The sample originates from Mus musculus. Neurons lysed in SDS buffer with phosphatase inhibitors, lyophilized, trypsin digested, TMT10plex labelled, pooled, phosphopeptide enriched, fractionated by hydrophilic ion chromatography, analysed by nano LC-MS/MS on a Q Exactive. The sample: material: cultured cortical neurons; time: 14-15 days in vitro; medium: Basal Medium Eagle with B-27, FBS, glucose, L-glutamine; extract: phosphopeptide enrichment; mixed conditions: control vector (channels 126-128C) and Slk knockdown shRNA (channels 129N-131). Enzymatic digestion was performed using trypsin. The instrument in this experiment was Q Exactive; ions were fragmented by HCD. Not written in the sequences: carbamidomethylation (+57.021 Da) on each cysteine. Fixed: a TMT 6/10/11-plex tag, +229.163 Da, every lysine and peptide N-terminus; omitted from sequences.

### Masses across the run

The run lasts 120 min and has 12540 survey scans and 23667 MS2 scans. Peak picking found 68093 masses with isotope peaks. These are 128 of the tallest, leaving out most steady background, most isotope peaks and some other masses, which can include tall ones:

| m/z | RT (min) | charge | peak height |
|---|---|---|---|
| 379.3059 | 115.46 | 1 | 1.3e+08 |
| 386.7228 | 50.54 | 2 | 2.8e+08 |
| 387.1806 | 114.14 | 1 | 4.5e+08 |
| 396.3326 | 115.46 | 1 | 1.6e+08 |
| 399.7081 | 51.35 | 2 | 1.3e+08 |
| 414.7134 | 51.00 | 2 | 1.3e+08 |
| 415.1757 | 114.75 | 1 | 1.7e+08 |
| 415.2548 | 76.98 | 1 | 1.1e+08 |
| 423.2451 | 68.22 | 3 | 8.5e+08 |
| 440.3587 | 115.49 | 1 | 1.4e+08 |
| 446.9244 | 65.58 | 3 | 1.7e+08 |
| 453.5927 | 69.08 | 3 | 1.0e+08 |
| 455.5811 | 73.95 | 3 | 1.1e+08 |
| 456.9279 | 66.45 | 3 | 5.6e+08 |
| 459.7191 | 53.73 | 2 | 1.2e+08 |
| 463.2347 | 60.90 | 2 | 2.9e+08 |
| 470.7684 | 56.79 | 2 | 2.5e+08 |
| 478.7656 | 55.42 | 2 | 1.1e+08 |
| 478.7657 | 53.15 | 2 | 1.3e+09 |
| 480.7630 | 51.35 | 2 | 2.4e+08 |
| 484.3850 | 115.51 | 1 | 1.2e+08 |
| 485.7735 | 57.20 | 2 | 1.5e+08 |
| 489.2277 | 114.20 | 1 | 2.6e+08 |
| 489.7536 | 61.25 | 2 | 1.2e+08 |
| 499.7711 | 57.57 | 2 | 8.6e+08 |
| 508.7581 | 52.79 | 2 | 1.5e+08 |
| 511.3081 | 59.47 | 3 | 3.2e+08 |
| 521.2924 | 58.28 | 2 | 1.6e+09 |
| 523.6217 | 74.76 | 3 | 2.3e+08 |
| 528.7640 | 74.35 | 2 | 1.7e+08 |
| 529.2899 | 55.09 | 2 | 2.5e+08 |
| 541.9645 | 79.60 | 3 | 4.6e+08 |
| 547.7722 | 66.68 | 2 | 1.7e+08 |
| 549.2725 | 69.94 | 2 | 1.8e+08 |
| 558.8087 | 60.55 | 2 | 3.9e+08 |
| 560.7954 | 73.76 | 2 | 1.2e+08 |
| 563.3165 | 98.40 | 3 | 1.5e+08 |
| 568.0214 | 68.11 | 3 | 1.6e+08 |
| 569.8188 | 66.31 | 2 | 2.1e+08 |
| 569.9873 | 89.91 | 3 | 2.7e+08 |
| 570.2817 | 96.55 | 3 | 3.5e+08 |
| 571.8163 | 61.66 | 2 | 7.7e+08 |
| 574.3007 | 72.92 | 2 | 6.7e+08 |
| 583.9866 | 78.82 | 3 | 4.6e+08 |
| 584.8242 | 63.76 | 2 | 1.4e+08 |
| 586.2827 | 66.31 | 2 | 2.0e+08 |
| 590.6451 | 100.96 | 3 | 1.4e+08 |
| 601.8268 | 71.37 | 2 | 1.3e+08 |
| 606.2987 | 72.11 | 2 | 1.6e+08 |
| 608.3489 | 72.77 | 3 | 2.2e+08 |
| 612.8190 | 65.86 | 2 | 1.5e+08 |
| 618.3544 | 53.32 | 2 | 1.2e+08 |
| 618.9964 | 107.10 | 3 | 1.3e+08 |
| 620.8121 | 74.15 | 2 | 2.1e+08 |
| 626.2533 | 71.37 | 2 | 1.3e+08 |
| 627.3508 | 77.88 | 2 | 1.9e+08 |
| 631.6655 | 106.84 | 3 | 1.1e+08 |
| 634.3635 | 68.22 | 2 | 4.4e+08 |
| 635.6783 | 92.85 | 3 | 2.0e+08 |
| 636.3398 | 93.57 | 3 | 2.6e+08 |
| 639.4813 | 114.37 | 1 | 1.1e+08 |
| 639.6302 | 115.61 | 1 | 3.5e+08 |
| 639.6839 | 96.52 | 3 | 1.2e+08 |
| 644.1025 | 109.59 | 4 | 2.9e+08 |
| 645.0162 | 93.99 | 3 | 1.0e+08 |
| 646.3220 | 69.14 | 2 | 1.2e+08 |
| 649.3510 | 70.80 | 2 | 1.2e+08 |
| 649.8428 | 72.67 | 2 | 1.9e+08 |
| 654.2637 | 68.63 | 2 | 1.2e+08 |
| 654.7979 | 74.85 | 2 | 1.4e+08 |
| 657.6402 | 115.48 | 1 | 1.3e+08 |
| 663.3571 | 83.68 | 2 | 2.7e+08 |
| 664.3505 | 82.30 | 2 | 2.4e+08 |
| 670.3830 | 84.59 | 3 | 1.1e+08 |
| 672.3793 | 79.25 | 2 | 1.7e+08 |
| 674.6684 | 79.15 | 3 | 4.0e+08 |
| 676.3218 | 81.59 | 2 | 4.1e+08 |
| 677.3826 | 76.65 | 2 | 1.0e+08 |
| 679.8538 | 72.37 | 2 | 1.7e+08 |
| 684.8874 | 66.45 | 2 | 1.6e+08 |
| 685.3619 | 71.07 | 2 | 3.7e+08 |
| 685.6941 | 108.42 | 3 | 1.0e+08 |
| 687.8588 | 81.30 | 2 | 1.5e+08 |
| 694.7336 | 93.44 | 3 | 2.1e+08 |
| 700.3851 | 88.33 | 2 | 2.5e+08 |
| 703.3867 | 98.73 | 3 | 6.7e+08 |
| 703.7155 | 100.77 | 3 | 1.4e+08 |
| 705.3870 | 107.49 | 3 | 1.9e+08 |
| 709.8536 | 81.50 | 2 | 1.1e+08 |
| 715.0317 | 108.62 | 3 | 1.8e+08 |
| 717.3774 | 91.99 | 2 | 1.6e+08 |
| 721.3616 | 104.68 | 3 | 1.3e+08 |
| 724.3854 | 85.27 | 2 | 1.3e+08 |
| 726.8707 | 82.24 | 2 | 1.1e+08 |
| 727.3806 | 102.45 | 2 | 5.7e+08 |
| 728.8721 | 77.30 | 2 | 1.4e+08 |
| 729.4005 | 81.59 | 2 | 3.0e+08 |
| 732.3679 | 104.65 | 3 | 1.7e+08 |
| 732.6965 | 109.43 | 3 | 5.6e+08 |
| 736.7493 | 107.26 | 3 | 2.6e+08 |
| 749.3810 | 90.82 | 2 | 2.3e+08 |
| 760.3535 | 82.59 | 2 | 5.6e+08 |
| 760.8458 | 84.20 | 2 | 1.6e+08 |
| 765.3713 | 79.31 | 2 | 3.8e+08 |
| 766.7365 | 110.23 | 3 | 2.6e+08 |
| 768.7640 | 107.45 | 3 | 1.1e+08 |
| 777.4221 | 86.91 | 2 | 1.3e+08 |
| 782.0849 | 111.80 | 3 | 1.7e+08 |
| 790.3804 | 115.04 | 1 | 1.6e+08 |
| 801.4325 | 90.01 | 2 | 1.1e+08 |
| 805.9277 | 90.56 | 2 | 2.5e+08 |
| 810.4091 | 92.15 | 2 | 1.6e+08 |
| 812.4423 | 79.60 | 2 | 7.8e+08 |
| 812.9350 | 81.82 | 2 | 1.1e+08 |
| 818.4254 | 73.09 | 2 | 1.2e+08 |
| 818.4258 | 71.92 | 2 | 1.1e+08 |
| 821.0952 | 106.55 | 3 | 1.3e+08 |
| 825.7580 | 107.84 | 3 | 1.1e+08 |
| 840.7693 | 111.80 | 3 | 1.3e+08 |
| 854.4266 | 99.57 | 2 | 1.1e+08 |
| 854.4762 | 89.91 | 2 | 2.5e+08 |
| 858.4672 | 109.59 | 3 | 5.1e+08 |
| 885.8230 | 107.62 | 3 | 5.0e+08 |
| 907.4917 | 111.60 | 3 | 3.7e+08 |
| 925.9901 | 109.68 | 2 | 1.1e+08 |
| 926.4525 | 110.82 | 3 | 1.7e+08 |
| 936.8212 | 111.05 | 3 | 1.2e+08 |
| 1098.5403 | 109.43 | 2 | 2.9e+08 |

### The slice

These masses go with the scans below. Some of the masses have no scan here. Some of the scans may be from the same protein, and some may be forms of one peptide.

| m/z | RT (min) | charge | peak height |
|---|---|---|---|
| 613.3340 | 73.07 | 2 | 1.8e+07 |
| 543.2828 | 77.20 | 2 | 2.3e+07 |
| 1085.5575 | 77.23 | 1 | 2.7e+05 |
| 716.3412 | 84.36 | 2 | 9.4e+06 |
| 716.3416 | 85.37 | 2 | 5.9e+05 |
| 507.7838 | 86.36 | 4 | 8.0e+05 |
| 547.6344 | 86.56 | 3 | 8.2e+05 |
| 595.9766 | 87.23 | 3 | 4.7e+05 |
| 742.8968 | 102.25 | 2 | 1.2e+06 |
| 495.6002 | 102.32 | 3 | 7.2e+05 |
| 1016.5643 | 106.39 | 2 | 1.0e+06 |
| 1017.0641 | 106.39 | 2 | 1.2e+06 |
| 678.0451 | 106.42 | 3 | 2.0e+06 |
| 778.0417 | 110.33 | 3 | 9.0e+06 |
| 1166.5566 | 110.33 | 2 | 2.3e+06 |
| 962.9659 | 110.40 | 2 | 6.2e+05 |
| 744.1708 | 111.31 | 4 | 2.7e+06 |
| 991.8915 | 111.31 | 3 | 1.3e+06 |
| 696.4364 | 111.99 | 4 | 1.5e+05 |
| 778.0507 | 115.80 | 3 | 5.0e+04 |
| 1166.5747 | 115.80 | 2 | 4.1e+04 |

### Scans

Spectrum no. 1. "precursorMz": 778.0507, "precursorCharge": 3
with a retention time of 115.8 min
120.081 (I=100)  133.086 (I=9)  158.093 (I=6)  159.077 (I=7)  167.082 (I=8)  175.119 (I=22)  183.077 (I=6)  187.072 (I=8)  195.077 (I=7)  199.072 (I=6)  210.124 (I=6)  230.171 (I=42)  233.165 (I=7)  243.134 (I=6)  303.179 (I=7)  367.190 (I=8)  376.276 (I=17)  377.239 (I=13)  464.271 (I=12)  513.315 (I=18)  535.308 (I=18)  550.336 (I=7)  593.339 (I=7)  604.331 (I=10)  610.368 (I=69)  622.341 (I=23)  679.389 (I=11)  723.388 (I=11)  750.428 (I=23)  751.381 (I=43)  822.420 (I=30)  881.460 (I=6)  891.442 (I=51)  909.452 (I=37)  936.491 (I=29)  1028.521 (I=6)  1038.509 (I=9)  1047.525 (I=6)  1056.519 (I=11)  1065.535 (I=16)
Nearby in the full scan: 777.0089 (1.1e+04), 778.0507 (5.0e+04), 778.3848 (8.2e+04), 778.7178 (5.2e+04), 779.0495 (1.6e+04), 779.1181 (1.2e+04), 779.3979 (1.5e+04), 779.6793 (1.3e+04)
Peptide: FSASEASFLEGEAS[+79.9663]PPLGAR
Probability correct: 90%
Could also be: n/a
From: Microtubule-associated serine/threonine-protein kinase 1 (Mast1, Q9R1L5)
Annotation:
120.081 (I=100) [imm F]  133.086 (I=9) [?]  158.093 (I=6) [y1-NH3+]  159.077 (I=7) [SA internal]  167.082 (I=8) [?]  175.119 (I=22) [y1+]  183.077 (I=6) [?]  187.072 (I=8) [EG internal]  195.077 (I=7) [?]  199.072 (I=6) [?]  210.124 (I=6) [?]  230.171 (I=42) [whole tag]  233.165 (I=7) [?]  243.134 (I=6) [LE internal]  303.179 (I=7) [y3+]  367.190 (I=8) [?]  376.276 (I=17) [?]  377.239 (I=13) [b1+]  464.271 (I=12) [b2+]  513.315 (I=18) [y5+]  535.308 (I=18) [b3+]  550.336 (I=7) [?]  593.339 (I=7) [y6-NH3+]  604.331 (I=10) [b4-H2O+]  610.368 (I=69) [y6+]  622.341 (I=23) [b4+]  679.389 (I=11) [y7-H3PO4+]  723.388 (I=11) [a5+]  750.428 (I=23) [y8-H3PO4+]  751.381 (I=43) [b5+]  822.420 (I=30) [b6+]  881.460 (I=6) [a7+]  891.442 (I=51) [b7-H2O+]  909.452 (I=37) [b7+]  936.491 (I=29) [y10-H3PO4+]  1028.521 (I=6) [a8+]  1038.509 (I=9) [b8-H2O+]  1047.525 (I=6) [?]  1056.519 (I=11) [b8+]  1065.535 (I=16) [y11-H3PO4+]

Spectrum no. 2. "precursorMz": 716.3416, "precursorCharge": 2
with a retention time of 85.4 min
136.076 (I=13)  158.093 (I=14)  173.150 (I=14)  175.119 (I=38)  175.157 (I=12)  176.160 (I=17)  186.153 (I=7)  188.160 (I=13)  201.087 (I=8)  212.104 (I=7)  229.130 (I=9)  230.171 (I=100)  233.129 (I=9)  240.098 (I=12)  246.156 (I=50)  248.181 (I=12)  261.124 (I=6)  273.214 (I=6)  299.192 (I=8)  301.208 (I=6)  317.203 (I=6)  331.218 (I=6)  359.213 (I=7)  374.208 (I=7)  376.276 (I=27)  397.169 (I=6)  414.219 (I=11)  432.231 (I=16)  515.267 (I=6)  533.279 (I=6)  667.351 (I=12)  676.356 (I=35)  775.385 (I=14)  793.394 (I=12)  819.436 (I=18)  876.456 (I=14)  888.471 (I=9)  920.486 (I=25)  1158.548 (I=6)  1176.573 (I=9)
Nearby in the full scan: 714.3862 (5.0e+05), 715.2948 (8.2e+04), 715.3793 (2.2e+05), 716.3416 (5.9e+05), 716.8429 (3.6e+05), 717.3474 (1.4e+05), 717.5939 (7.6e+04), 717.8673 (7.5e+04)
Peptide: SDT[+79.9663]PYLAEAR
Probability correct: 65%
Could also be: S[+79.9663]DTPYLAEAR [35%]
Same sequence; the site is what is uncertain.
From: Phosphatase and actin regulator 1 (Phactr1, Q2M3X8)
Annotation, assuming the first:
136.076 (I=13) [imm Y]  158.093 (I=14) [y1-NH3+]  173.150 (I=14) [?]  175.119 (I=38) [y1+]  175.157 (I=12) [?]  176.160 (I=17) [?]  186.153 (I=7) [?]  188.160 (I=13) [?]  201.087 (I=8) [?]  212.104 (I=7) [?]  229.130 (I=9) [y2-NH3+]  230.171 (I=100) [whole tag]  233.129 (I=9) [?]  240.098 (I=12) [?]  246.156 (I=50) [y2+]  248.181 (I=12) [?]  261.124 (I=6) [?]  273.214 (I=6) [?]  299.192 (I=8) [?]  301.208 (I=6) [?]  317.203 (I=6) [b1+]  331.218 (I=6) [?]  359.213 (I=7) [?]  374.208 (I=7) [PYL internal]  376.276 (I=27) [?]  397.169 (I=6) [?]  414.219 (I=11) [b2-H2O+]  432.231 (I=16) [b2+]  515.267 (I=6) [b3-H3PO4+]  533.279 (I=6) [?]  667.351 (I=12) [precursor-H3PO4++]  676.356 (I=35) [?]  775.385 (I=14) [b5-H3PO4+]  793.394 (I=12) [?]  819.436 (I=18) [y7+]  876.456 (I=14) [?]  888.471 (I=9) [b6-H3PO4+]  920.486 (I=25) [?]  1158.548 (I=6) [?]  1176.573 (I=9) [?]

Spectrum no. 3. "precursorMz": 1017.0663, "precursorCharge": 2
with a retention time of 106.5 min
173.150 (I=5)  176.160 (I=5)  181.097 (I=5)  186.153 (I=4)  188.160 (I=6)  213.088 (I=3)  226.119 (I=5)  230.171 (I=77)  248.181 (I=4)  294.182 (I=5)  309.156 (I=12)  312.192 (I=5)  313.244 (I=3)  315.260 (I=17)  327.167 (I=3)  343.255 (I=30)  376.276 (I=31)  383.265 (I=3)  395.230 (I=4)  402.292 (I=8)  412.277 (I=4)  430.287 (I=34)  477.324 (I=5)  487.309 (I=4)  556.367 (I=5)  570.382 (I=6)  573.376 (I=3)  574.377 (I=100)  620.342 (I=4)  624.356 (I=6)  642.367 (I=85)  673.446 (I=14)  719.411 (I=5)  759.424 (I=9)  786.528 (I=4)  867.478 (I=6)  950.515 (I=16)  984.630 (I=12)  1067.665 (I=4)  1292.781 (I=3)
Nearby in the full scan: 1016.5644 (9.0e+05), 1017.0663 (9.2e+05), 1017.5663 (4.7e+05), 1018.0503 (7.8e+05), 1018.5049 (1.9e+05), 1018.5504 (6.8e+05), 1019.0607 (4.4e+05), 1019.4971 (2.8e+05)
Peptide: LSPDPQT[+79.9663]PTLVPTK picked at isotope +1
Probability correct: 99%
Could also be: n/a
From: Microtubule-associated serine/threonine-protein kinase 1 (Mast1, Q9R1L5)
Annotation:
173.150 (I=5) [?]  176.160 (I=5) [?]  181.097 (I=5) [?]  186.153 (I=4) [?]  188.160 (I=6) [?]  213.088 (I=3) [PD internal]  226.119 (I=5) [PQ internal]  230.171 (I=77) [whole tag]  248.181 (I=4) [?]  294.182 (I=5) [PTL-H2O internal]  309.156 (I=12) [?]  312.192 (I=5) [PTL internal]  313.244 (I=3) [?]  315.260 (I=17) [a1+]  327.167 (I=3) [?]  343.255 (I=30) [b1+]  376.276 (I=31) [y1+]  383.265 (I=3) [?]  395.230 (I=4) [?]  402.292 (I=8) [a2+]  412.277 (I=4) [b2-H2O+]  430.287 (I=34) [b2+]  477.324 (I=5) [y2+]  487.309 (I=4) [?]  556.367 (I=5) [y3-H2O+]  570.382 (I=6) [?]  573.376 (I=3) [?]  574.377 (I=100) [y3+]  620.342 (I=4) [?]  624.356 (I=6) [b4-H2O+]  642.367 (I=85) [b4+]  673.446 (I=14) [y4+]  719.411 (I=5) [?]  759.424 (I=9) [?]  786.528 (I=4) [y5+]  867.478 (I=6) [b6+]  950.515 (I=16) [b7-H3PO4+]  984.630 (I=12) [y7+]  1067.665 (I=4) [y8-H3PO4+]  1292.781 (I=3) [y10-H3PO4+]

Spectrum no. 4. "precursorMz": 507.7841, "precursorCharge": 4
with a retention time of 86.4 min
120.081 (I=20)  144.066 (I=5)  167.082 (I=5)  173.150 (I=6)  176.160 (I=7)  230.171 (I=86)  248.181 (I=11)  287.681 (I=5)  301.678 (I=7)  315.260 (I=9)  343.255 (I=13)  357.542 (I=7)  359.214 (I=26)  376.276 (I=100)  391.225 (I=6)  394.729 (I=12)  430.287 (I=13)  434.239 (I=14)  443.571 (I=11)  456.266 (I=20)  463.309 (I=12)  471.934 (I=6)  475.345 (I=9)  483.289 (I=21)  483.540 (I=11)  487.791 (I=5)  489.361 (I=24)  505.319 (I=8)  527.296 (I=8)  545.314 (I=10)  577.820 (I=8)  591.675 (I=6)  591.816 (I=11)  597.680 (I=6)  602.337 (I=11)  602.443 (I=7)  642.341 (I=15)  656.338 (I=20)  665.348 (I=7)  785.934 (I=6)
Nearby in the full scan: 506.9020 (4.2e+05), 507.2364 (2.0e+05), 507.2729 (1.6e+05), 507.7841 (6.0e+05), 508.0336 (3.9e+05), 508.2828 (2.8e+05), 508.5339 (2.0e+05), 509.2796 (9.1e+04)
Peptide: ISMRQS[+79.9663]REELIK
Probability correct: 98%
Could also be: n/a
From: Phosphatase and actin regulator 1 (Phactr1, Q2M3X8)
Annotation:
120.081 (I=20) [?]  144.066 (I=5) [?]  167.082 (I=5) [?]  173.150 (I=6) [?]  176.160 (I=7) [?]  230.171 (I=86) [whole tag]  248.181 (I=11) [?]  287.681 (I=5) [?]  301.678 (I=7) [?]  315.260 (I=9) [a1+]  343.255 (I=13) [b1+]  357.542 (I=7) [?]  359.214 (I=26) [b4++]  376.276 (I=100) [y1+]  391.225 (I=6) [?]  394.729 (I=12) [?]  430.287 (I=13) [b2+]  434.239 (I=14) [?]  443.571 (I=11) [?]  456.266 (I=20) [?]  463.309 (I=12) [?]  471.934 (I=6) [?]  475.345 (I=9) [?]  483.289 (I=21) [precursor-H3PO4++++]  483.540 (I=11) [precursor-H3PO4++++ 13C]  487.791 (I=5) [?]  489.361 (I=24) [y2+]  505.319 (I=8) [?]  527.296 (I=8) [?]  545.314 (I=10) [?]  577.820 (I=8) [?]  591.675 (I=6) [?]  591.816 (I=11) [?]  597.680 (I=6) [?]  602.337 (I=11) [?]  602.443 (I=7) [y3+]  642.341 (I=15) [?]  656.338 (I=20) [?]  665.348 (I=7) [?]  785.934 (I=6) [?]

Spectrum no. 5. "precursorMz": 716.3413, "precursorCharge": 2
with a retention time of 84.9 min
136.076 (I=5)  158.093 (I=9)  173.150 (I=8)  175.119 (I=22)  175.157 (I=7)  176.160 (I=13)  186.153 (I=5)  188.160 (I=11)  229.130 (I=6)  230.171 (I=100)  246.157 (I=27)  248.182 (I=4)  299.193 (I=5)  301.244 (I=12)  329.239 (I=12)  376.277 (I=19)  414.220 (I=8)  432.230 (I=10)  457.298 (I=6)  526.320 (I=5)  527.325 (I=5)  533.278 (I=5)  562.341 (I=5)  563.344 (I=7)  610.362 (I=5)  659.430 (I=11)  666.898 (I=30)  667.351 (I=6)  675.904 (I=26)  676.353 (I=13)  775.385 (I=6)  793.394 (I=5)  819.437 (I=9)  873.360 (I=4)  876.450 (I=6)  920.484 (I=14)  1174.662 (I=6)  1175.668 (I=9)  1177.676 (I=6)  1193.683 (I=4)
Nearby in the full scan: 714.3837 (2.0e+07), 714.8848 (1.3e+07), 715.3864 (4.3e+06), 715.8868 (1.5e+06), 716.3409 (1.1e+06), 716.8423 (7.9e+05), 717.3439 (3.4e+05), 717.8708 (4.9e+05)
Peptide: S[+79.9663]DTPYLAEAR
Probability correct: 80%
Could also be: SDT[+79.9663]PYLAEAR [15%]
Same sequence; the site is what is uncertain.
From: Phosphatase and actin regulator 1 (Phactr1, Q2M3X8)
Annotation, assuming the first:
136.076 (I=5) [imm Y]  158.093 (I=9) [y1-NH3+]  173.150 (I=8) [?]  175.119 (I=22) [y1+]  175.157 (I=7) [?]  176.160 (I=13) [?]  186.153 (I=5) [?]  188.160 (I=11) [?]  229.130 (I=6) [y2-NH3+]  230.171 (I=100) [whole tag]  246.157 (I=27) [y2+]  248.182 (I=4) [?]  299.193 (I=5) [?]  301.244 (I=12) [?]  329.239 (I=12) [?]  376.277 (I=19) [?]  414.220 (I=8) [b2-H3PO4+]  432.230 (I=10) [?]  457.298 (I=6) [?]  526.320 (I=5) [?]  527.325 (I=5) [?]  533.278 (I=5) [?]  562.341 (I=5) [?]  563.344 (I=7) [?]  610.362 (I=5) [?]  659.430 (I=11) [?]  666.898 (I=30) [?]  667.351 (I=6) [precursor-H3PO4++]  675.904 (I=26) [?]  676.353 (I=13) [?]  775.385 (I=6) [b5-H3PO4+]  793.394 (I=5) [?]  819.437 (I=9) [y7+]  873.360 (I=4) [b5+]  876.450 (I=6) [?]  920.484 (I=14) [y8+]  1174.662 (I=6) [?]  1175.668 (I=9) [?]  1177.676 (I=6) [?]  1193.683 (I=4) [?]

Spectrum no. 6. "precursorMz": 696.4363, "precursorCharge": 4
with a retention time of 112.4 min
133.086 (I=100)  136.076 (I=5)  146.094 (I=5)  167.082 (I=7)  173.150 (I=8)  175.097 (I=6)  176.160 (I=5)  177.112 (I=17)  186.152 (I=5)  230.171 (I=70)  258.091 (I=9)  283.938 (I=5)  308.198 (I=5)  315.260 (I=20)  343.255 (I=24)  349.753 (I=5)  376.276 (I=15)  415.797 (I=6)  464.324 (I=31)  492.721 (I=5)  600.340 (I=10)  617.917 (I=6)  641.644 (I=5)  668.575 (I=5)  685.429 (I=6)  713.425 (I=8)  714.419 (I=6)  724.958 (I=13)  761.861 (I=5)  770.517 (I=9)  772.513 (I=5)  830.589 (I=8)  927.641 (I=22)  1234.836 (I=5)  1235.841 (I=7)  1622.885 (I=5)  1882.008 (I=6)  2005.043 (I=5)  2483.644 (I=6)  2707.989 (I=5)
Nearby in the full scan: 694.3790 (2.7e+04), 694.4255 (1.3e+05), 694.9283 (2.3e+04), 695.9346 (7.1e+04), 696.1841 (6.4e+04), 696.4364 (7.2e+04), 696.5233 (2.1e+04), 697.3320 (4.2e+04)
Peptide: LPCLPVKLS[+79.9663]PPLPPKK picked at isotope +2
Probability correct: 90%
Could also be: n/a
From: Phosphatase and actin regulator 1 (Phactr1, Q2M3X8)
Annotation:
133.086 (I=100) [?]  136.076 (I=5) [?]  146.094 (I=5) [?]  167.082 (I=7) [?]  173.150 (I=8) [?]  175.097 (I=6) [?]  176.160 (I=5) [?]  177.112 (I=17) [?]  186.152 (I=5) [?]  230.171 (I=70) [whole tag]  258.091 (I=9) [?]  283.938 (I=5) [?]  308.198 (I=5) [PPL internal]  315.260 (I=20) [a1+]  343.255 (I=24) [b1+]  349.753 (I=5) [?]  376.276 (I=15) [y1+]  415.797 (I=6) [y3++]  464.324 (I=31) [y4++]  492.721 (I=5) [?]  600.340 (I=10) [b3+]  617.917 (I=6) [y7++]  641.644 (I=5) [?]  668.575 (I=5) [?]  685.429 (I=6) [a4+]  713.425 (I=8) [b4+]  714.419 (I=6) [?]  724.958 (I=13) [b9-H3PO4++]  761.861 (I=5) [?]  770.517 (I=9) [?]  772.513 (I=5) [?]  830.589 (I=8) [y3+]  927.641 (I=22) [y4+]  1234.836 (I=5) [y7+]  1235.841 (I=7) [y7+ 13C]  1622.885 (I=5) [?]  1882.008 (I=6) [?]  2005.043 (I=5) [?]  2483.644 (I=6) [?]  2707.989 (I=5) [?]

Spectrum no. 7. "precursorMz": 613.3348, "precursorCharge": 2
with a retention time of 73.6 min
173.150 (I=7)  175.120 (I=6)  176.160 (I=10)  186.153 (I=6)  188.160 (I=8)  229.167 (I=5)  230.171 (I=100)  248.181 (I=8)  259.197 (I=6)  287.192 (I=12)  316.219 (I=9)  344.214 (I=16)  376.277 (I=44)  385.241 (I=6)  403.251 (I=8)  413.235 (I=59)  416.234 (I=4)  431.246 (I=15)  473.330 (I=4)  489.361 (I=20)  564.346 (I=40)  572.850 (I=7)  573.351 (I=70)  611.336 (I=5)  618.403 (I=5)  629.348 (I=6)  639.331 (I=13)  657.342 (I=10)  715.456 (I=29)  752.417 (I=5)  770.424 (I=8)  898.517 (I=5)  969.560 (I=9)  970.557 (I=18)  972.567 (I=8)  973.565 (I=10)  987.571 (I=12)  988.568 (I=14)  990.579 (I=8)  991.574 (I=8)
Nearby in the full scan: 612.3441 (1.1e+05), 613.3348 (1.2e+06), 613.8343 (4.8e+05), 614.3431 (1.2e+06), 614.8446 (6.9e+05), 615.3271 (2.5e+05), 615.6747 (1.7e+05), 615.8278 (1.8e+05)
Peptide: GGS[+79.9663]PEIK
Probability correct: 99%
Could also be: n/a
From: Microtubule-associated serine/threonine-protein kinase 1 (Mast1, Q9R1L5) (or a close relative)
Annotation:
173.150 (I=7) [?]  175.120 (I=6) [?]  176.160 (I=10) [?]  186.153 (I=6) [?]  188.160 (I=8) [?]  229.167 (I=5) [?]  230.171 (I=100) [whole tag]  248.181 (I=8) [?]  259.197 (I=6) [a1+]  287.192 (I=12) [b1+]  316.219 (I=9) [a2+]  344.214 (I=16) [b2+]  376.277 (I=44) [y1+]  385.241 (I=6) [?]  403.251 (I=8) [?]  413.235 (I=59) [b3-H3PO4+]  416.234 (I=4) [?]  431.246 (I=15) [?]  473.330 (I=4) [?]  489.361 (I=20) [y2+]  564.346 (I=40) [precursor-H3PO4++]  572.850 (I=7) [?]  573.351 (I=70) [?]  611.336 (I=5) [?]  618.403 (I=5) [y3+]  629.348 (I=6) [?]  639.331 (I=13) [b5-H3PO4+]  657.342 (I=10) [?]  715.456 (I=29) [y4+]  752.417 (I=5) [b6-H3PO4+]  770.424 (I=8) [?]  898.517 (I=5) [?]  969.560 (I=9) [?]  970.557 (I=18) [?]  972.567 (I=8) [?]  973.565 (I=10) [?]  987.571 (I=12) [?]  988.568 (I=14) [?]  990.579 (I=8) [?]  991.574 (I=8) [?]

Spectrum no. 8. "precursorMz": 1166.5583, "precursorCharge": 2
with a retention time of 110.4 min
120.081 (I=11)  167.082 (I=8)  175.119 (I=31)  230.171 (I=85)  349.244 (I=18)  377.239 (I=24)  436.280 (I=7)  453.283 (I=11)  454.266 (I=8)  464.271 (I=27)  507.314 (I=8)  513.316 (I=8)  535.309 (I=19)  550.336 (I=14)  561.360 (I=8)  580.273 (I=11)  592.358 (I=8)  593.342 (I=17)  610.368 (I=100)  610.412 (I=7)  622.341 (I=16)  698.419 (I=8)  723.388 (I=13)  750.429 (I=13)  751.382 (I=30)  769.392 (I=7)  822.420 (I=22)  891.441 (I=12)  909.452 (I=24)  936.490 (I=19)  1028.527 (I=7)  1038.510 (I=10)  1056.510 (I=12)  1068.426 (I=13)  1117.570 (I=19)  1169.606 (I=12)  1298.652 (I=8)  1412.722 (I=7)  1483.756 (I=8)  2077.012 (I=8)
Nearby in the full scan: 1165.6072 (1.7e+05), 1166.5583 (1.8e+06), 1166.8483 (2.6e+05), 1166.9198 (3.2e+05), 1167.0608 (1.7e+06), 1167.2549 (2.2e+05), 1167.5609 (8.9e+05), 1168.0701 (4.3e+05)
The same neutral mass as scan 1, at another charge, but 5 min earlier. Shared peaks include scan 1's b3+, b4+, b5+, b6+, b7+, y1+, y5+ and y6+.
Peptide: FSASEASFLEGEAS[+79.9663]PPLGAR
Probability correct: 99%
Could also be: n/a
From: Microtubule-associated serine/threonine-protein kinase 1 (Mast1, Q9R1L5)
Annotation:
120.081 (I=11) [imm F]  167.082 (I=8) [?]  175.119 (I=31) [y1+]  230.171 (I=85) [whole tag]  349.244 (I=18) [a1+]  377.239 (I=24) [b1+]  436.280 (I=7) [a2+]  453.283 (I=11) [?]  454.266 (I=8) [?]  464.271 (I=27) [b2+]  507.314 (I=8) [a3+]  513.316 (I=8) [y5+]  535.309 (I=19) [b3+]  550.336 (I=14) [?]  561.360 (I=8) [?]  580.273 (I=11) [?]  592.358 (I=8) [?]  593.342 (I=17) [y6-NH3+]  610.368 (I=100) [y6+]  610.412 (I=7) [?]  622.341 (I=16) [b4+]  698.419 (I=8) [?]  723.388 (I=13) [a5+]  750.429 (I=13) [y8-H3PO4+]  751.382 (I=30) [b5+]  769.392 (I=7) [?]  822.420 (I=22) [b6+]  891.441 (I=12) [b7-H2O+]  909.452 (I=24) [b7+]  936.490 (I=19) [y10-H3PO4+]  1028.527 (I=7) [?]  1038.510 (I=10) [b8-H2O+]  1056.510 (I=12) [?]  1068.426 (I=13) [?]  1117.570 (I=19) [precursor-H3PO4++]  1169.606 (I=12) [b9+]  1298.652 (I=8) [b10+]  1412.722 (I=7) [y14-H3PO4+]  1483.756 (I=8) [y15-H3PO4+]  2077.012 (I=8) [?]

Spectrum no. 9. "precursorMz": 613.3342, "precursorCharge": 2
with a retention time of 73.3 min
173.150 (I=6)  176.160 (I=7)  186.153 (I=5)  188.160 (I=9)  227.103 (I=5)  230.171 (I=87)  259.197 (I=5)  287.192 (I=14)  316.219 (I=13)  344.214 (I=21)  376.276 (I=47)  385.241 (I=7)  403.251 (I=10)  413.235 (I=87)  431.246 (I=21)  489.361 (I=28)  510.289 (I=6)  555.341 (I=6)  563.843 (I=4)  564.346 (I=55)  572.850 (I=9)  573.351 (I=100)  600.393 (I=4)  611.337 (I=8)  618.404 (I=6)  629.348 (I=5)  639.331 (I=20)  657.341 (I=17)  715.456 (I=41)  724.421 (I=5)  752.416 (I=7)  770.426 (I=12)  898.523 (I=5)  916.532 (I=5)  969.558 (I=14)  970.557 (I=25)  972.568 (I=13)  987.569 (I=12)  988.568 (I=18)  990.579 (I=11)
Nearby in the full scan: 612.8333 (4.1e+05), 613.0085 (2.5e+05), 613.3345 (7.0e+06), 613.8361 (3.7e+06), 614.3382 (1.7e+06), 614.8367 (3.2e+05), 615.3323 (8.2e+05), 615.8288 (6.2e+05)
Same precursor as scan 7 and at about the same time. The peaks in common include scan 7's b1+, b2+, y1+, y2+, y3+ and y4+.
Peptide: GGS[+79.9663]PEIK
Probability correct: 99%
Could also be: n/a
From: Microtubule-associated serine/threonine-protein kinase 1 (Mast1, Q9R1L5) (or a close relative)
Annotation:
173.150 (I=6) [?]  176.160 (I=7) [?]  186.153 (I=5) [?]  188.160 (I=9) [?]  227.103 (I=5) [PE internal]  230.171 (I=87) [whole tag]  259.197 (I=5) [a1+]  287.192 (I=14) [b1+]  316.219 (I=13) [a2+]  344.214 (I=21) [b2+]  376.276 (I=47) [y1+]  385.241 (I=7) [?]  403.251 (I=10) [?]  413.235 (I=87) [b3-H3PO4+]  431.246 (I=21) [?]  489.361 (I=28) [y2+]  510.289 (I=6) [b4-H3PO4+]  555.341 (I=6) [?]  563.843 (I=4) [?]  564.346 (I=55) [precursor-H3PO4++]  572.850 (I=9) [?]  573.351 (I=100) [?]  600.393 (I=4) [y3-H2O+]  611.337 (I=8) [?]  618.404 (I=6) [y3+]  629.348 (I=5) [?]  639.331 (I=20) [b5-H3PO4+]  657.341 (I=17) [?]  715.456 (I=41) [y4+]  724.421 (I=5) [?]  752.416 (I=7) [b6-H3PO4+]  770.426 (I=12) [?]  898.523 (I=5) [?]  916.532 (I=5) [?]  969.558 (I=14) [?]  970.557 (I=25) [?]  972.568 (I=13) [?]  987.569 (I=12) [?]  988.568 (I=18) [?]  990.579 (I=11) [?]

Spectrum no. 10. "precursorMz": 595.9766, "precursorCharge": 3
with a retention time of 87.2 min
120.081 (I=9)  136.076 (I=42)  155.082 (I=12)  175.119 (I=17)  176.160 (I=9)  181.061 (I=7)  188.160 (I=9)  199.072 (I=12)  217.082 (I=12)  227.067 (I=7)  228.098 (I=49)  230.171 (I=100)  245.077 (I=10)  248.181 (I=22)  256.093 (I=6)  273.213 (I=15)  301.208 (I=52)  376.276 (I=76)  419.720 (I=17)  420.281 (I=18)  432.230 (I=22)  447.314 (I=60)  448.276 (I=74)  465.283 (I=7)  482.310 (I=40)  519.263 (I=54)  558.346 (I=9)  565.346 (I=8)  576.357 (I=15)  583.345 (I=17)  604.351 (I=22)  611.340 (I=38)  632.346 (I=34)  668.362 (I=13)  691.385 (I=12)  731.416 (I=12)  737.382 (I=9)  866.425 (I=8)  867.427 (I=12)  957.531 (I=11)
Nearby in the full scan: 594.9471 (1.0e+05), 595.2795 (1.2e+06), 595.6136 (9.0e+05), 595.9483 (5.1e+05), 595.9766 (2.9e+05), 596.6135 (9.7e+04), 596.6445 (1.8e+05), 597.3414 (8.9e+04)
Peptide: SDSLVPGTHT[+79.9663]PPIR
Probability correct: 90%
Could also be: SDSLVPGT[+79.9663]HTPPIR [10%]
Same sequence; the site is what is uncertain.
From: Phosphatase and actin regulator 1 (Phactr1, Q2M3X8)
Annotation, assuming the first:
120.081 (I=9) [?]  136.076 (I=42) [?]  155.082 (I=12) [?]  175.119 (I=17) [y1+]  176.160 (I=9) [?]  181.061 (I=7) [?]  188.160 (I=9) [?]  199.072 (I=12) [?]  217.082 (I=12) [?]  227.067 (I=7) [?]  228.098 (I=49) [?]  230.171 (I=100) [whole tag]  245.077 (I=10) [?]  248.181 (I=22) [?]  256.093 (I=6) [?]  273.213 (I=15) [?]  301.208 (I=52) [?]  376.276 (I=76) [?]  419.720 (I=17) [?]  420.281 (I=18) [?]  432.230 (I=22) [b2+]  447.314 (I=60) [?]  448.276 (I=74) [?]  465.283 (I=7) [y4-NH3+]  482.310 (I=40) [y4+]  519.263 (I=54) [b3+]  558.346 (I=9) [?]  565.346 (I=8) [y5-H3PO4+]  576.357 (I=15) [?]  583.345 (I=17) [?]  604.351 (I=22) [a4+]  611.340 (I=38) [?]  632.346 (I=34) [b4+]  668.362 (I=13) [?]  691.385 (I=12) [?]  731.416 (I=12) [b5+]  737.382 (I=9) [?]  866.425 (I=8) [?]  867.427 (I=12) [?]  957.531 (I=11) [y9-H3PO4+]

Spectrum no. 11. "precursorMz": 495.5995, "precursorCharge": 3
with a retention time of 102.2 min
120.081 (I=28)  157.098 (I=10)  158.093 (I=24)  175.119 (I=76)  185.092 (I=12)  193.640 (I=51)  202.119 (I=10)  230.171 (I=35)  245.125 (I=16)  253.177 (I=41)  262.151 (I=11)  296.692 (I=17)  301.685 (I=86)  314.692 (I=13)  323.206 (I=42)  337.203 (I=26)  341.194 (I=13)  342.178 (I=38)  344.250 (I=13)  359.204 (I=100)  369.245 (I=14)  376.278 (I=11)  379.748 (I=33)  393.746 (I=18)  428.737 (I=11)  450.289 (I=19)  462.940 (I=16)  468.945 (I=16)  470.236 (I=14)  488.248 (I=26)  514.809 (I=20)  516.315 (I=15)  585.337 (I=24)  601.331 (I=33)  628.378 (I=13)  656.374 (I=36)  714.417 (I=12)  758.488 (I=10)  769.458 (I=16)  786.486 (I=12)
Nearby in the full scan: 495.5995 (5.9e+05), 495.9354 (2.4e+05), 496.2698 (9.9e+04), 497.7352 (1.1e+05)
Peptide: RFS[+79.9663]ALLEPSR
Probability correct: 99%
Could also be: n/a
From: Microtubule-associated serine/threonine-protein kinase 1 (Mast1, Q9R1L5)
Annotation:
120.081 (I=28) [imm F]  157.098 (I=10) [PS-CO internal]  158.093 (I=24) [y1-NH3+]  175.119 (I=76) [y1+]  185.092 (I=12) [PS internal]  193.640 (I=51) [b1++]  202.119 (I=10) [?]  230.171 (I=35) [whole tag]  245.125 (I=16) [y2-NH3+]  253.177 (I=41) [?]  262.151 (I=11) [y2+]  296.692 (I=17) [?]  301.685 (I=86) [b3-H3PO4++]  314.692 (I=13) [?]  323.206 (I=42) [?]  337.203 (I=26) [b4-H3PO4++]  341.194 (I=13) [y3-H2O+]  342.178 (I=38) [y3-NH3+]  344.250 (I=13) [?]  359.204 (I=100) [y3+]  369.245 (I=14) [?]  376.278 (I=11) [?]  379.748 (I=33) [?]  393.746 (I=18) [b5-H3PO4++]  428.737 (I=11) [?]  450.289 (I=19) [b6-H3PO4++]  462.940 (I=16) [precursor-H3PO4+++]  468.945 (I=16) [?]  470.236 (I=14) [y4-H2O+]  488.248 (I=26) [y4+]  514.809 (I=20) [b7-H3PO4++]  516.315 (I=15) [b2-NH3+]  585.337 (I=24) [?]  601.331 (I=33) [y5+]  628.378 (I=13) [?]  656.374 (I=36) [?]  714.417 (I=12) [y6+]  758.488 (I=10) [?]  769.458 (I=16) [?]  786.486 (I=12) [b5-H3PO4+]

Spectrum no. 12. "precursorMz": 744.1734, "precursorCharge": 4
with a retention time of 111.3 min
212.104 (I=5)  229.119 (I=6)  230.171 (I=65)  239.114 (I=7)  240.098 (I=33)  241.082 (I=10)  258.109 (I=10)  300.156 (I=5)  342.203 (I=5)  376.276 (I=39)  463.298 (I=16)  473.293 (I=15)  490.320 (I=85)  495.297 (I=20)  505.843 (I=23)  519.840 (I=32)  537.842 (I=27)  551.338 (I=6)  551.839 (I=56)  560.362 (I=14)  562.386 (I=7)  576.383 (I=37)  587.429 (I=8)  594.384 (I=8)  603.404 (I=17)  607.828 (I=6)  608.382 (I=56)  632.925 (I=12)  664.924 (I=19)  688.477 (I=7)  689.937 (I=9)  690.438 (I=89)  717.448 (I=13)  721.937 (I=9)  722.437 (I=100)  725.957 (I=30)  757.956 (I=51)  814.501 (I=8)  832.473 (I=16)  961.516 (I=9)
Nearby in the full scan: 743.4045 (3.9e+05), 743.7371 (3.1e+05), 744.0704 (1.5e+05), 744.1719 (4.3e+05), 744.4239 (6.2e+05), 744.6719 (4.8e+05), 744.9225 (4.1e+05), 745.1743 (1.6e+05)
Peptide: KTPM[+15.9949]GIILDALEQQEDNINK
Probability correct: 99%
Could also be: n/a
From: PRA1 family protein 3 (Arl6ip5, Q8R5J9)
Annotation:
212.104 (I=5) [?]  229.119 (I=6) [LD internal]  230.171 (I=65) [whole tag]  239.114 (I=7) [?]  240.098 (I=33) [EQ-H2O internal]  241.082 (I=10) [?]  258.109 (I=10) [EQ internal]  300.156 (I=5) [LDA internal]  342.203 (I=5) [ILD internal]  376.276 (I=39) [y1+]  463.298 (I=16) [?]  473.293 (I=15) [y2-NH3+]  490.320 (I=85) [y2+]  495.297 (I=20) [b5++]  505.843 (I=23) [?]  519.840 (I=32) [?]  537.842 (I=27) [?]  551.338 (I=6) [?]  551.839 (I=56) [b6++]  560.362 (I=14) [?]  562.386 (I=7) [?]  576.383 (I=37) [?]  587.429 (I=8) [b1+]  594.384 (I=8) [?]  603.404 (I=17) [y3+]  607.828 (I=6) [?]  608.382 (I=56) [b7++]  632.925 (I=12) [?]  664.924 (I=19) [b8++]  688.477 (I=7) [b2+]  689.937 (I=9) [?]  690.438 (I=89) [?]  717.448 (I=13) [y4+]  721.937 (I=9) [?]  722.437 (I=100) [b9++]  725.957 (I=30) [?]  757.956 (I=51) [b10++]  814.501 (I=8) [b11++]  832.473 (I=16) [y5+]  961.516 (I=9) [y6+]

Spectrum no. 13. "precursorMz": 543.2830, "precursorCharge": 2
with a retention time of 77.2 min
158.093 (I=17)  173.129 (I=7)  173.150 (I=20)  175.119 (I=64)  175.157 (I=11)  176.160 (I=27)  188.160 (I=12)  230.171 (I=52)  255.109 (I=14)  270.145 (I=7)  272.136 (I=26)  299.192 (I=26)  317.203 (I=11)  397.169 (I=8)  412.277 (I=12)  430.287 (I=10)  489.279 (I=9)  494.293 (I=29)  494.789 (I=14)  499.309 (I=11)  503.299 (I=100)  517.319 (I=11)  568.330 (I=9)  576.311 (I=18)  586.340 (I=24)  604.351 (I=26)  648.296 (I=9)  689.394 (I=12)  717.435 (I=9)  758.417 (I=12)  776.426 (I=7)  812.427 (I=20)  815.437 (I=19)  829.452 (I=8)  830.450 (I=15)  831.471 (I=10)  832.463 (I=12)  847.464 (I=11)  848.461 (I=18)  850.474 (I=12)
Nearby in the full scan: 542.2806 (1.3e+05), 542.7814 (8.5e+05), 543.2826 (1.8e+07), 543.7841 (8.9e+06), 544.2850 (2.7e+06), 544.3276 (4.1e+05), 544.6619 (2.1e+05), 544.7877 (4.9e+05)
Peptide: S[+79.9663]LSSLNR
Probability correct: 90%
Could also be: S[+79.9663]ISSLNR [5%]
I/L variants: identical fragment masses.
From: Microtubule-associated serine/threonine-protein kinase 1 (Mast1, Q9R1L5) (or a close relative)
Annotation, assuming the first:
158.093 (I=17) [y1-NH3+]  173.129 (I=7) [?]  173.150 (I=20) [?]  175.119 (I=64) [y1+]  175.157 (I=11) [?]  176.160 (I=27) [?]  188.160 (I=12) [?]  230.171 (I=52) [whole tag]  255.109 (I=14) [?]  270.145 (I=7) [?]  272.136 (I=26) [y2-NH3+]  299.192 (I=26) [?]  317.203 (I=11) [?]  397.169 (I=8) [b1+]  412.277 (I=12) [b2-H3PO4+]  430.287 (I=10) [?]  489.279 (I=9) [y4+]  494.293 (I=29) [precursor-H3PO4++]  494.789 (I=14) [?]  499.309 (I=11) [b3-H3PO4+]  503.299 (I=100) [?]  517.319 (I=11) [?]  568.330 (I=9) [?]  576.311 (I=18) [y5+]  586.340 (I=24) [b4-H3PO4+]  604.351 (I=26) [?]  648.296 (I=9) [?]  689.394 (I=12) [y6+]  717.435 (I=9) [?]  758.417 (I=12) [?]  776.426 (I=7) [?]  812.427 (I=20) [?]  815.437 (I=19) [?]  829.452 (I=8) [?]  830.450 (I=15) [?]  831.471 (I=10) [?]  832.463 (I=12) [?]  847.464 (I=11) [?]  848.461 (I=18) [?]  850.474 (I=12) [?]

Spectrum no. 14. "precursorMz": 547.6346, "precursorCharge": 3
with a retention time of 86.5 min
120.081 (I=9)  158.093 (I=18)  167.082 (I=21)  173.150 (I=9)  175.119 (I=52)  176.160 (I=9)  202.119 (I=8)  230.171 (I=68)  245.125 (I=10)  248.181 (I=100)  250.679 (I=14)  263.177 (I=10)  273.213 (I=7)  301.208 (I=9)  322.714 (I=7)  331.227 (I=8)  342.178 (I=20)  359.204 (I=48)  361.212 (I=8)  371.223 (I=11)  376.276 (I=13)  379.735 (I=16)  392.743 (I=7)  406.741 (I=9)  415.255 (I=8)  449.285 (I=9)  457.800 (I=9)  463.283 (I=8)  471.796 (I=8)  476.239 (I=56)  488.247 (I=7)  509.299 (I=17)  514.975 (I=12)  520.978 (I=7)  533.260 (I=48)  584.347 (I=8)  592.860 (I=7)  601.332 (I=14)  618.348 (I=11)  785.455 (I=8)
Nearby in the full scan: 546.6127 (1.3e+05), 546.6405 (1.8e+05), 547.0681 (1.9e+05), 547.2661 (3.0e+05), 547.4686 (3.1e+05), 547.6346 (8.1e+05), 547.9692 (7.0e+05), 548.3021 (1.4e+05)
Relative to scan 11, the neutral mass is about 156.11 Da heavier. The peaks in common include that scan's y1+, y3+, y4+ and y5+.
Peptide: RRFS[+79.9663]ALLEPSR
Probability correct: 98%
Could also be: n/a
From: Microtubule-associated serine/threonine-protein kinase 1 (Mast1, Q9R1L5)
Annotation:
120.081 (I=9) [imm F]  158.093 (I=18) [y1-NH3+]  167.082 (I=21) [?]  173.150 (I=9) [?]  175.119 (I=52) [y1+]  176.160 (I=9) [?]  202.119 (I=8) [?]  230.171 (I=68) [whole tag]  245.125 (I=10) [y2-NH3+]  248.181 (I=100) [?]  250.679 (I=14) [?]  263.177 (I=10) [b2-NH3++]  273.213 (I=7) [?]  301.208 (I=9) [?]  322.714 (I=7) [?]  331.227 (I=8) [?]  342.178 (I=20) [y3-NH3+]  359.204 (I=48) [y3+]  361.212 (I=8) [?]  371.223 (I=11) [?]  376.276 (I=13) [?]  379.735 (I=16) [b4-H3PO4++]  392.743 (I=7) [?]  406.741 (I=9) [?]  415.255 (I=8) [b5-H3PO4++]  449.285 (I=9) [?]  457.800 (I=9) [?]  463.283 (I=8) [?]  471.796 (I=8) [b6-H3PO4++]  476.239 (I=56) [?]  488.247 (I=7) [y4+]  509.299 (I=17) [?]  514.975 (I=12) [precursor-H3PO4+++]  520.978 (I=7) [?]  533.260 (I=48) [?]  584.347 (I=8) [?]  592.860 (I=7) [b8-H3PO4++]  601.332 (I=14) [y5+]  618.348 (I=11) [?]  785.455 (I=8) [y7+]

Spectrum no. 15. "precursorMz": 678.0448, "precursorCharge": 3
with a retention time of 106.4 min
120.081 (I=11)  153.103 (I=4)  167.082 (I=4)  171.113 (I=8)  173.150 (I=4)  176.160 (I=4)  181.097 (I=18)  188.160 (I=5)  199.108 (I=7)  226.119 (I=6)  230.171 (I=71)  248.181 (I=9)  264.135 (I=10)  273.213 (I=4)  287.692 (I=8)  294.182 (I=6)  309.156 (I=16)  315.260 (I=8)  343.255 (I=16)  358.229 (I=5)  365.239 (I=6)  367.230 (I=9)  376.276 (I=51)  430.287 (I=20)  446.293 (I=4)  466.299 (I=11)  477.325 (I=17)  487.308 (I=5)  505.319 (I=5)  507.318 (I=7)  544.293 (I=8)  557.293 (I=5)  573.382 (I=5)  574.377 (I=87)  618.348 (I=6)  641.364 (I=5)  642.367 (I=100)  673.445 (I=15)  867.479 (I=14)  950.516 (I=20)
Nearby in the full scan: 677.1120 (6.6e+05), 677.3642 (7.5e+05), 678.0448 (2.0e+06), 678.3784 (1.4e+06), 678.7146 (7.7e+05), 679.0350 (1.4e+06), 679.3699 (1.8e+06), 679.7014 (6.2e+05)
Peptide: LSPDPQT[+79.9663]PTLVPTK
Probability correct: 85%
Could also be: LSPDPQTPT[+79.9663]LVPTK [10%]
Same sequence; the site is what is uncertain.
From: Microtubule-associated serine/threonine-protein kinase 1 (Mast1, Q9R1L5)
Annotation, assuming the first:
120.081 (I=11) [?]  153.103 (I=4) [?]  167.082 (I=4) [?]  171.113 (I=8) [PT-CO internal]  173.150 (I=4) [?]  176.160 (I=4) [?]  181.097 (I=18) [PT-H2O internal]  188.160 (I=5) [?]  199.108 (I=7) [PT internal]  226.119 (I=6) [PQ internal]  230.171 (I=71) [whole tag]  248.181 (I=9) [?]  264.135 (I=10) [?]  273.213 (I=4) [?]  287.692 (I=8) [y3++]  294.182 (I=6) [?]  309.156 (I=16) [?]  315.260 (I=8) [a1+]  343.255 (I=16) [b1+]  358.229 (I=5) [?]  365.239 (I=6) [?]  367.230 (I=9) [?]  376.276 (I=51) [y1+]  430.287 (I=20) [b2+]  446.293 (I=4) [?]  466.299 (I=11) [?]  477.325 (I=17) [y2+]  487.308 (I=5) [?]  505.319 (I=5) [?]  507.318 (I=7) [?]  544.293 (I=8) [?]  557.293 (I=5) [?]  573.382 (I=5) [?]  574.377 (I=87) [y3+]  618.348 (I=6) [?]  641.364 (I=5) [?]  642.367 (I=100) [b4+]  673.445 (I=15) [y4+]  867.479 (I=14) [b6+]  950.516 (I=20) [b7-H3PO4+]

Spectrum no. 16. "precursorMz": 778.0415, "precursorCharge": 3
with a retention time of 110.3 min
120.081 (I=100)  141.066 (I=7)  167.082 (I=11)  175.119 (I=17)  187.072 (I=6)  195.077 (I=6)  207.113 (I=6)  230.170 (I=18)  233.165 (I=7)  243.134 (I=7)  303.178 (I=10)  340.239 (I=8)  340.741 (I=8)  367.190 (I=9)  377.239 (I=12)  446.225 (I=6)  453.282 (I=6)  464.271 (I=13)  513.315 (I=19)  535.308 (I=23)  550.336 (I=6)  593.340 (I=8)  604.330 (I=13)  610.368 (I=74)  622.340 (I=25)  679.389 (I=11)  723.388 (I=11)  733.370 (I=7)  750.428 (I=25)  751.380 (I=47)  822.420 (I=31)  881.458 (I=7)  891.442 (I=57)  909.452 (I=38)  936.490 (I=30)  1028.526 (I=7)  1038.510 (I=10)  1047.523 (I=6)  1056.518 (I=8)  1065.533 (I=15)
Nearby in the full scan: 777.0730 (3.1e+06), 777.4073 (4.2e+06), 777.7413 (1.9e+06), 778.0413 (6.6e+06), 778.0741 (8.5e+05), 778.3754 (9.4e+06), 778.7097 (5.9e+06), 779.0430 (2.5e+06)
The same neutral mass as scan 8, in a different charge state and at about the same time. The peaks in common include scan 8's b3+, b4+, b5+, b6+, b7+, y1+, y5+ and y6+.
Peptide: FSASEASFLEGEAS[+79.9663]PPLGAR
Probability correct: 99%
Could also be: n/a
From: Microtubule-associated serine/threonine-protein kinase 1 (Mast1, Q9R1L5)
Annotation:
120.081 (I=100) [imm F]  141.066 (I=7) [?]  167.082 (I=11) [?]  175.119 (I=17) [y1+]  187.072 (I=6) [EG internal]  195.077 (I=6) [?]  207.113 (I=6) [?]  230.170 (I=18) [whole tag]  233.165 (I=7) [?]  243.134 (I=7) [LE internal]  303.178 (I=10) [y3+]  340.239 (I=8) [?]  340.741 (I=8) [?]  367.190 (I=9) [?]  377.239 (I=12) [b1+]  446.225 (I=6) [?]  453.282 (I=6) [?]  464.271 (I=13) [b2+]  513.315 (I=19) [y5+]  535.308 (I=23) [b3+]  550.336 (I=6) [?]  593.340 (I=8) [y6-NH3+]  604.330 (I=13) [b4-H2O+]  610.368 (I=74) [y6+]  622.340 (I=25) [b4+]  679.389 (I=11) [y7-H3PO4+]  723.388 (I=11) [a5+]  733.370 (I=7) [b5-H2O+]  750.428 (I=25) [y8-H3PO4+]  751.380 (I=47) [b5+]  822.420 (I=31) [b6+]  881.458 (I=7) [a7+]  891.442 (I=57) [b7-H2O+]  909.452 (I=38) [b7+]  936.490 (I=30) [y10-H3PO4+]  1028.526 (I=7) [a8+]  1038.510 (I=10) [b8-H2O+]  1047.523 (I=6) [?]  1056.518 (I=8) [b8+]  1065.533 (I=15) [y11-H3PO4+]

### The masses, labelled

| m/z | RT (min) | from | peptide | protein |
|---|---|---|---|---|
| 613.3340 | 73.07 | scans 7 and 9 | GGS[+79.9663]PEIK | Mast1 (or a close relative) |
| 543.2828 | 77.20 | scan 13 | S[+79.9663]LSSLNR | Mast1 (or a close relative) |
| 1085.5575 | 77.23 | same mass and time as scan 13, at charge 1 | S[+79.9663]LSSLNR | Mast1 (or a close relative) |
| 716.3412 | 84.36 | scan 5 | S[+79.9663]DTPYLAEAR (site uncertain) | Phactr1 |
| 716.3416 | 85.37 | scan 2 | SDT[+79.9663]PYLAEAR (site uncertain) | Phactr1 |
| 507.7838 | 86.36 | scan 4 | ISMRQS[+79.9663]REELIK | Phactr1 |
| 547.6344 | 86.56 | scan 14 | RRFS[+79.9663]ALLEPSR | Mast1 |
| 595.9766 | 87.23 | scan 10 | SDSLVPGTHT[+79.9663]PPIR (site uncertain) | Phactr1 |
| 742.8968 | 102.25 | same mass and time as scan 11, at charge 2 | RFS[+79.9663]ALLEPSR | Mast1 |
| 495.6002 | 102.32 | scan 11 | RFS[+79.9663]ALLEPSR | Mast1 |
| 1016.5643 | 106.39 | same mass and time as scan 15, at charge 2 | LSPDPQT[+79.9663]PTLVPTK (site uncertain) | Mast1 |
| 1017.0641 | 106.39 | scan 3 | LSPDPQT[+79.9663]PTLVPTK picked at isotope +1 | Mast1 |
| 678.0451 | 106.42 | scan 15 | LSPDPQT[+79.9663]PTLVPTK (site uncertain) | Mast1 |
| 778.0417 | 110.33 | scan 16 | FSASEASFLEGEAS[+79.9663]PPLGAR | Mast1 |
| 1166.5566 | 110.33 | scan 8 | FSASEASFLEGEAS[+79.9663]PPLGAR | Mast1 |
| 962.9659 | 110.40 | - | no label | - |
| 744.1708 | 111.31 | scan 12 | KTPM[+15.9949]GIILDALEQQEDNINK | Arl6ip5 |
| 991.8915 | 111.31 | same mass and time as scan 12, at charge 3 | KTPM[+15.9949]GIILDALEQQEDNINK | Arl6ip5 |
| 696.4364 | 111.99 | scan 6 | LPCLPVKLS[+79.9663]PPLPPKK picked at isotope +2 | Phactr1 |
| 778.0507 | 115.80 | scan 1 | FSASEASFLEGEAS[+79.9663]PPLGAR | Mast1 |
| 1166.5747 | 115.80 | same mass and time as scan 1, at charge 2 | FSASEASFLEGEAS[+79.9663]PPLGAR | Mast1 |

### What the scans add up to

- Scans 1, 3, 7, 8, 9, 11, 13, 14, 15 and 16: 6 peptides of Microtubule-associated serine/threonine-protein kinase 1 (Mast1, Q9R1L5). These scans cover residues 770-776, 778-808, 1112-1118 and 1504-1517 of its 1570 residues. 2 of the peptides could also come from a close relative.
- Scans 2, 4, 5, 6 and 10: 4 peptides of Phosphatase and actin regulator 1 (Phactr1, Q2M3X8). These scans cover residues 67-76, 95-108, 144-155 and 229-244 of its 580 residues.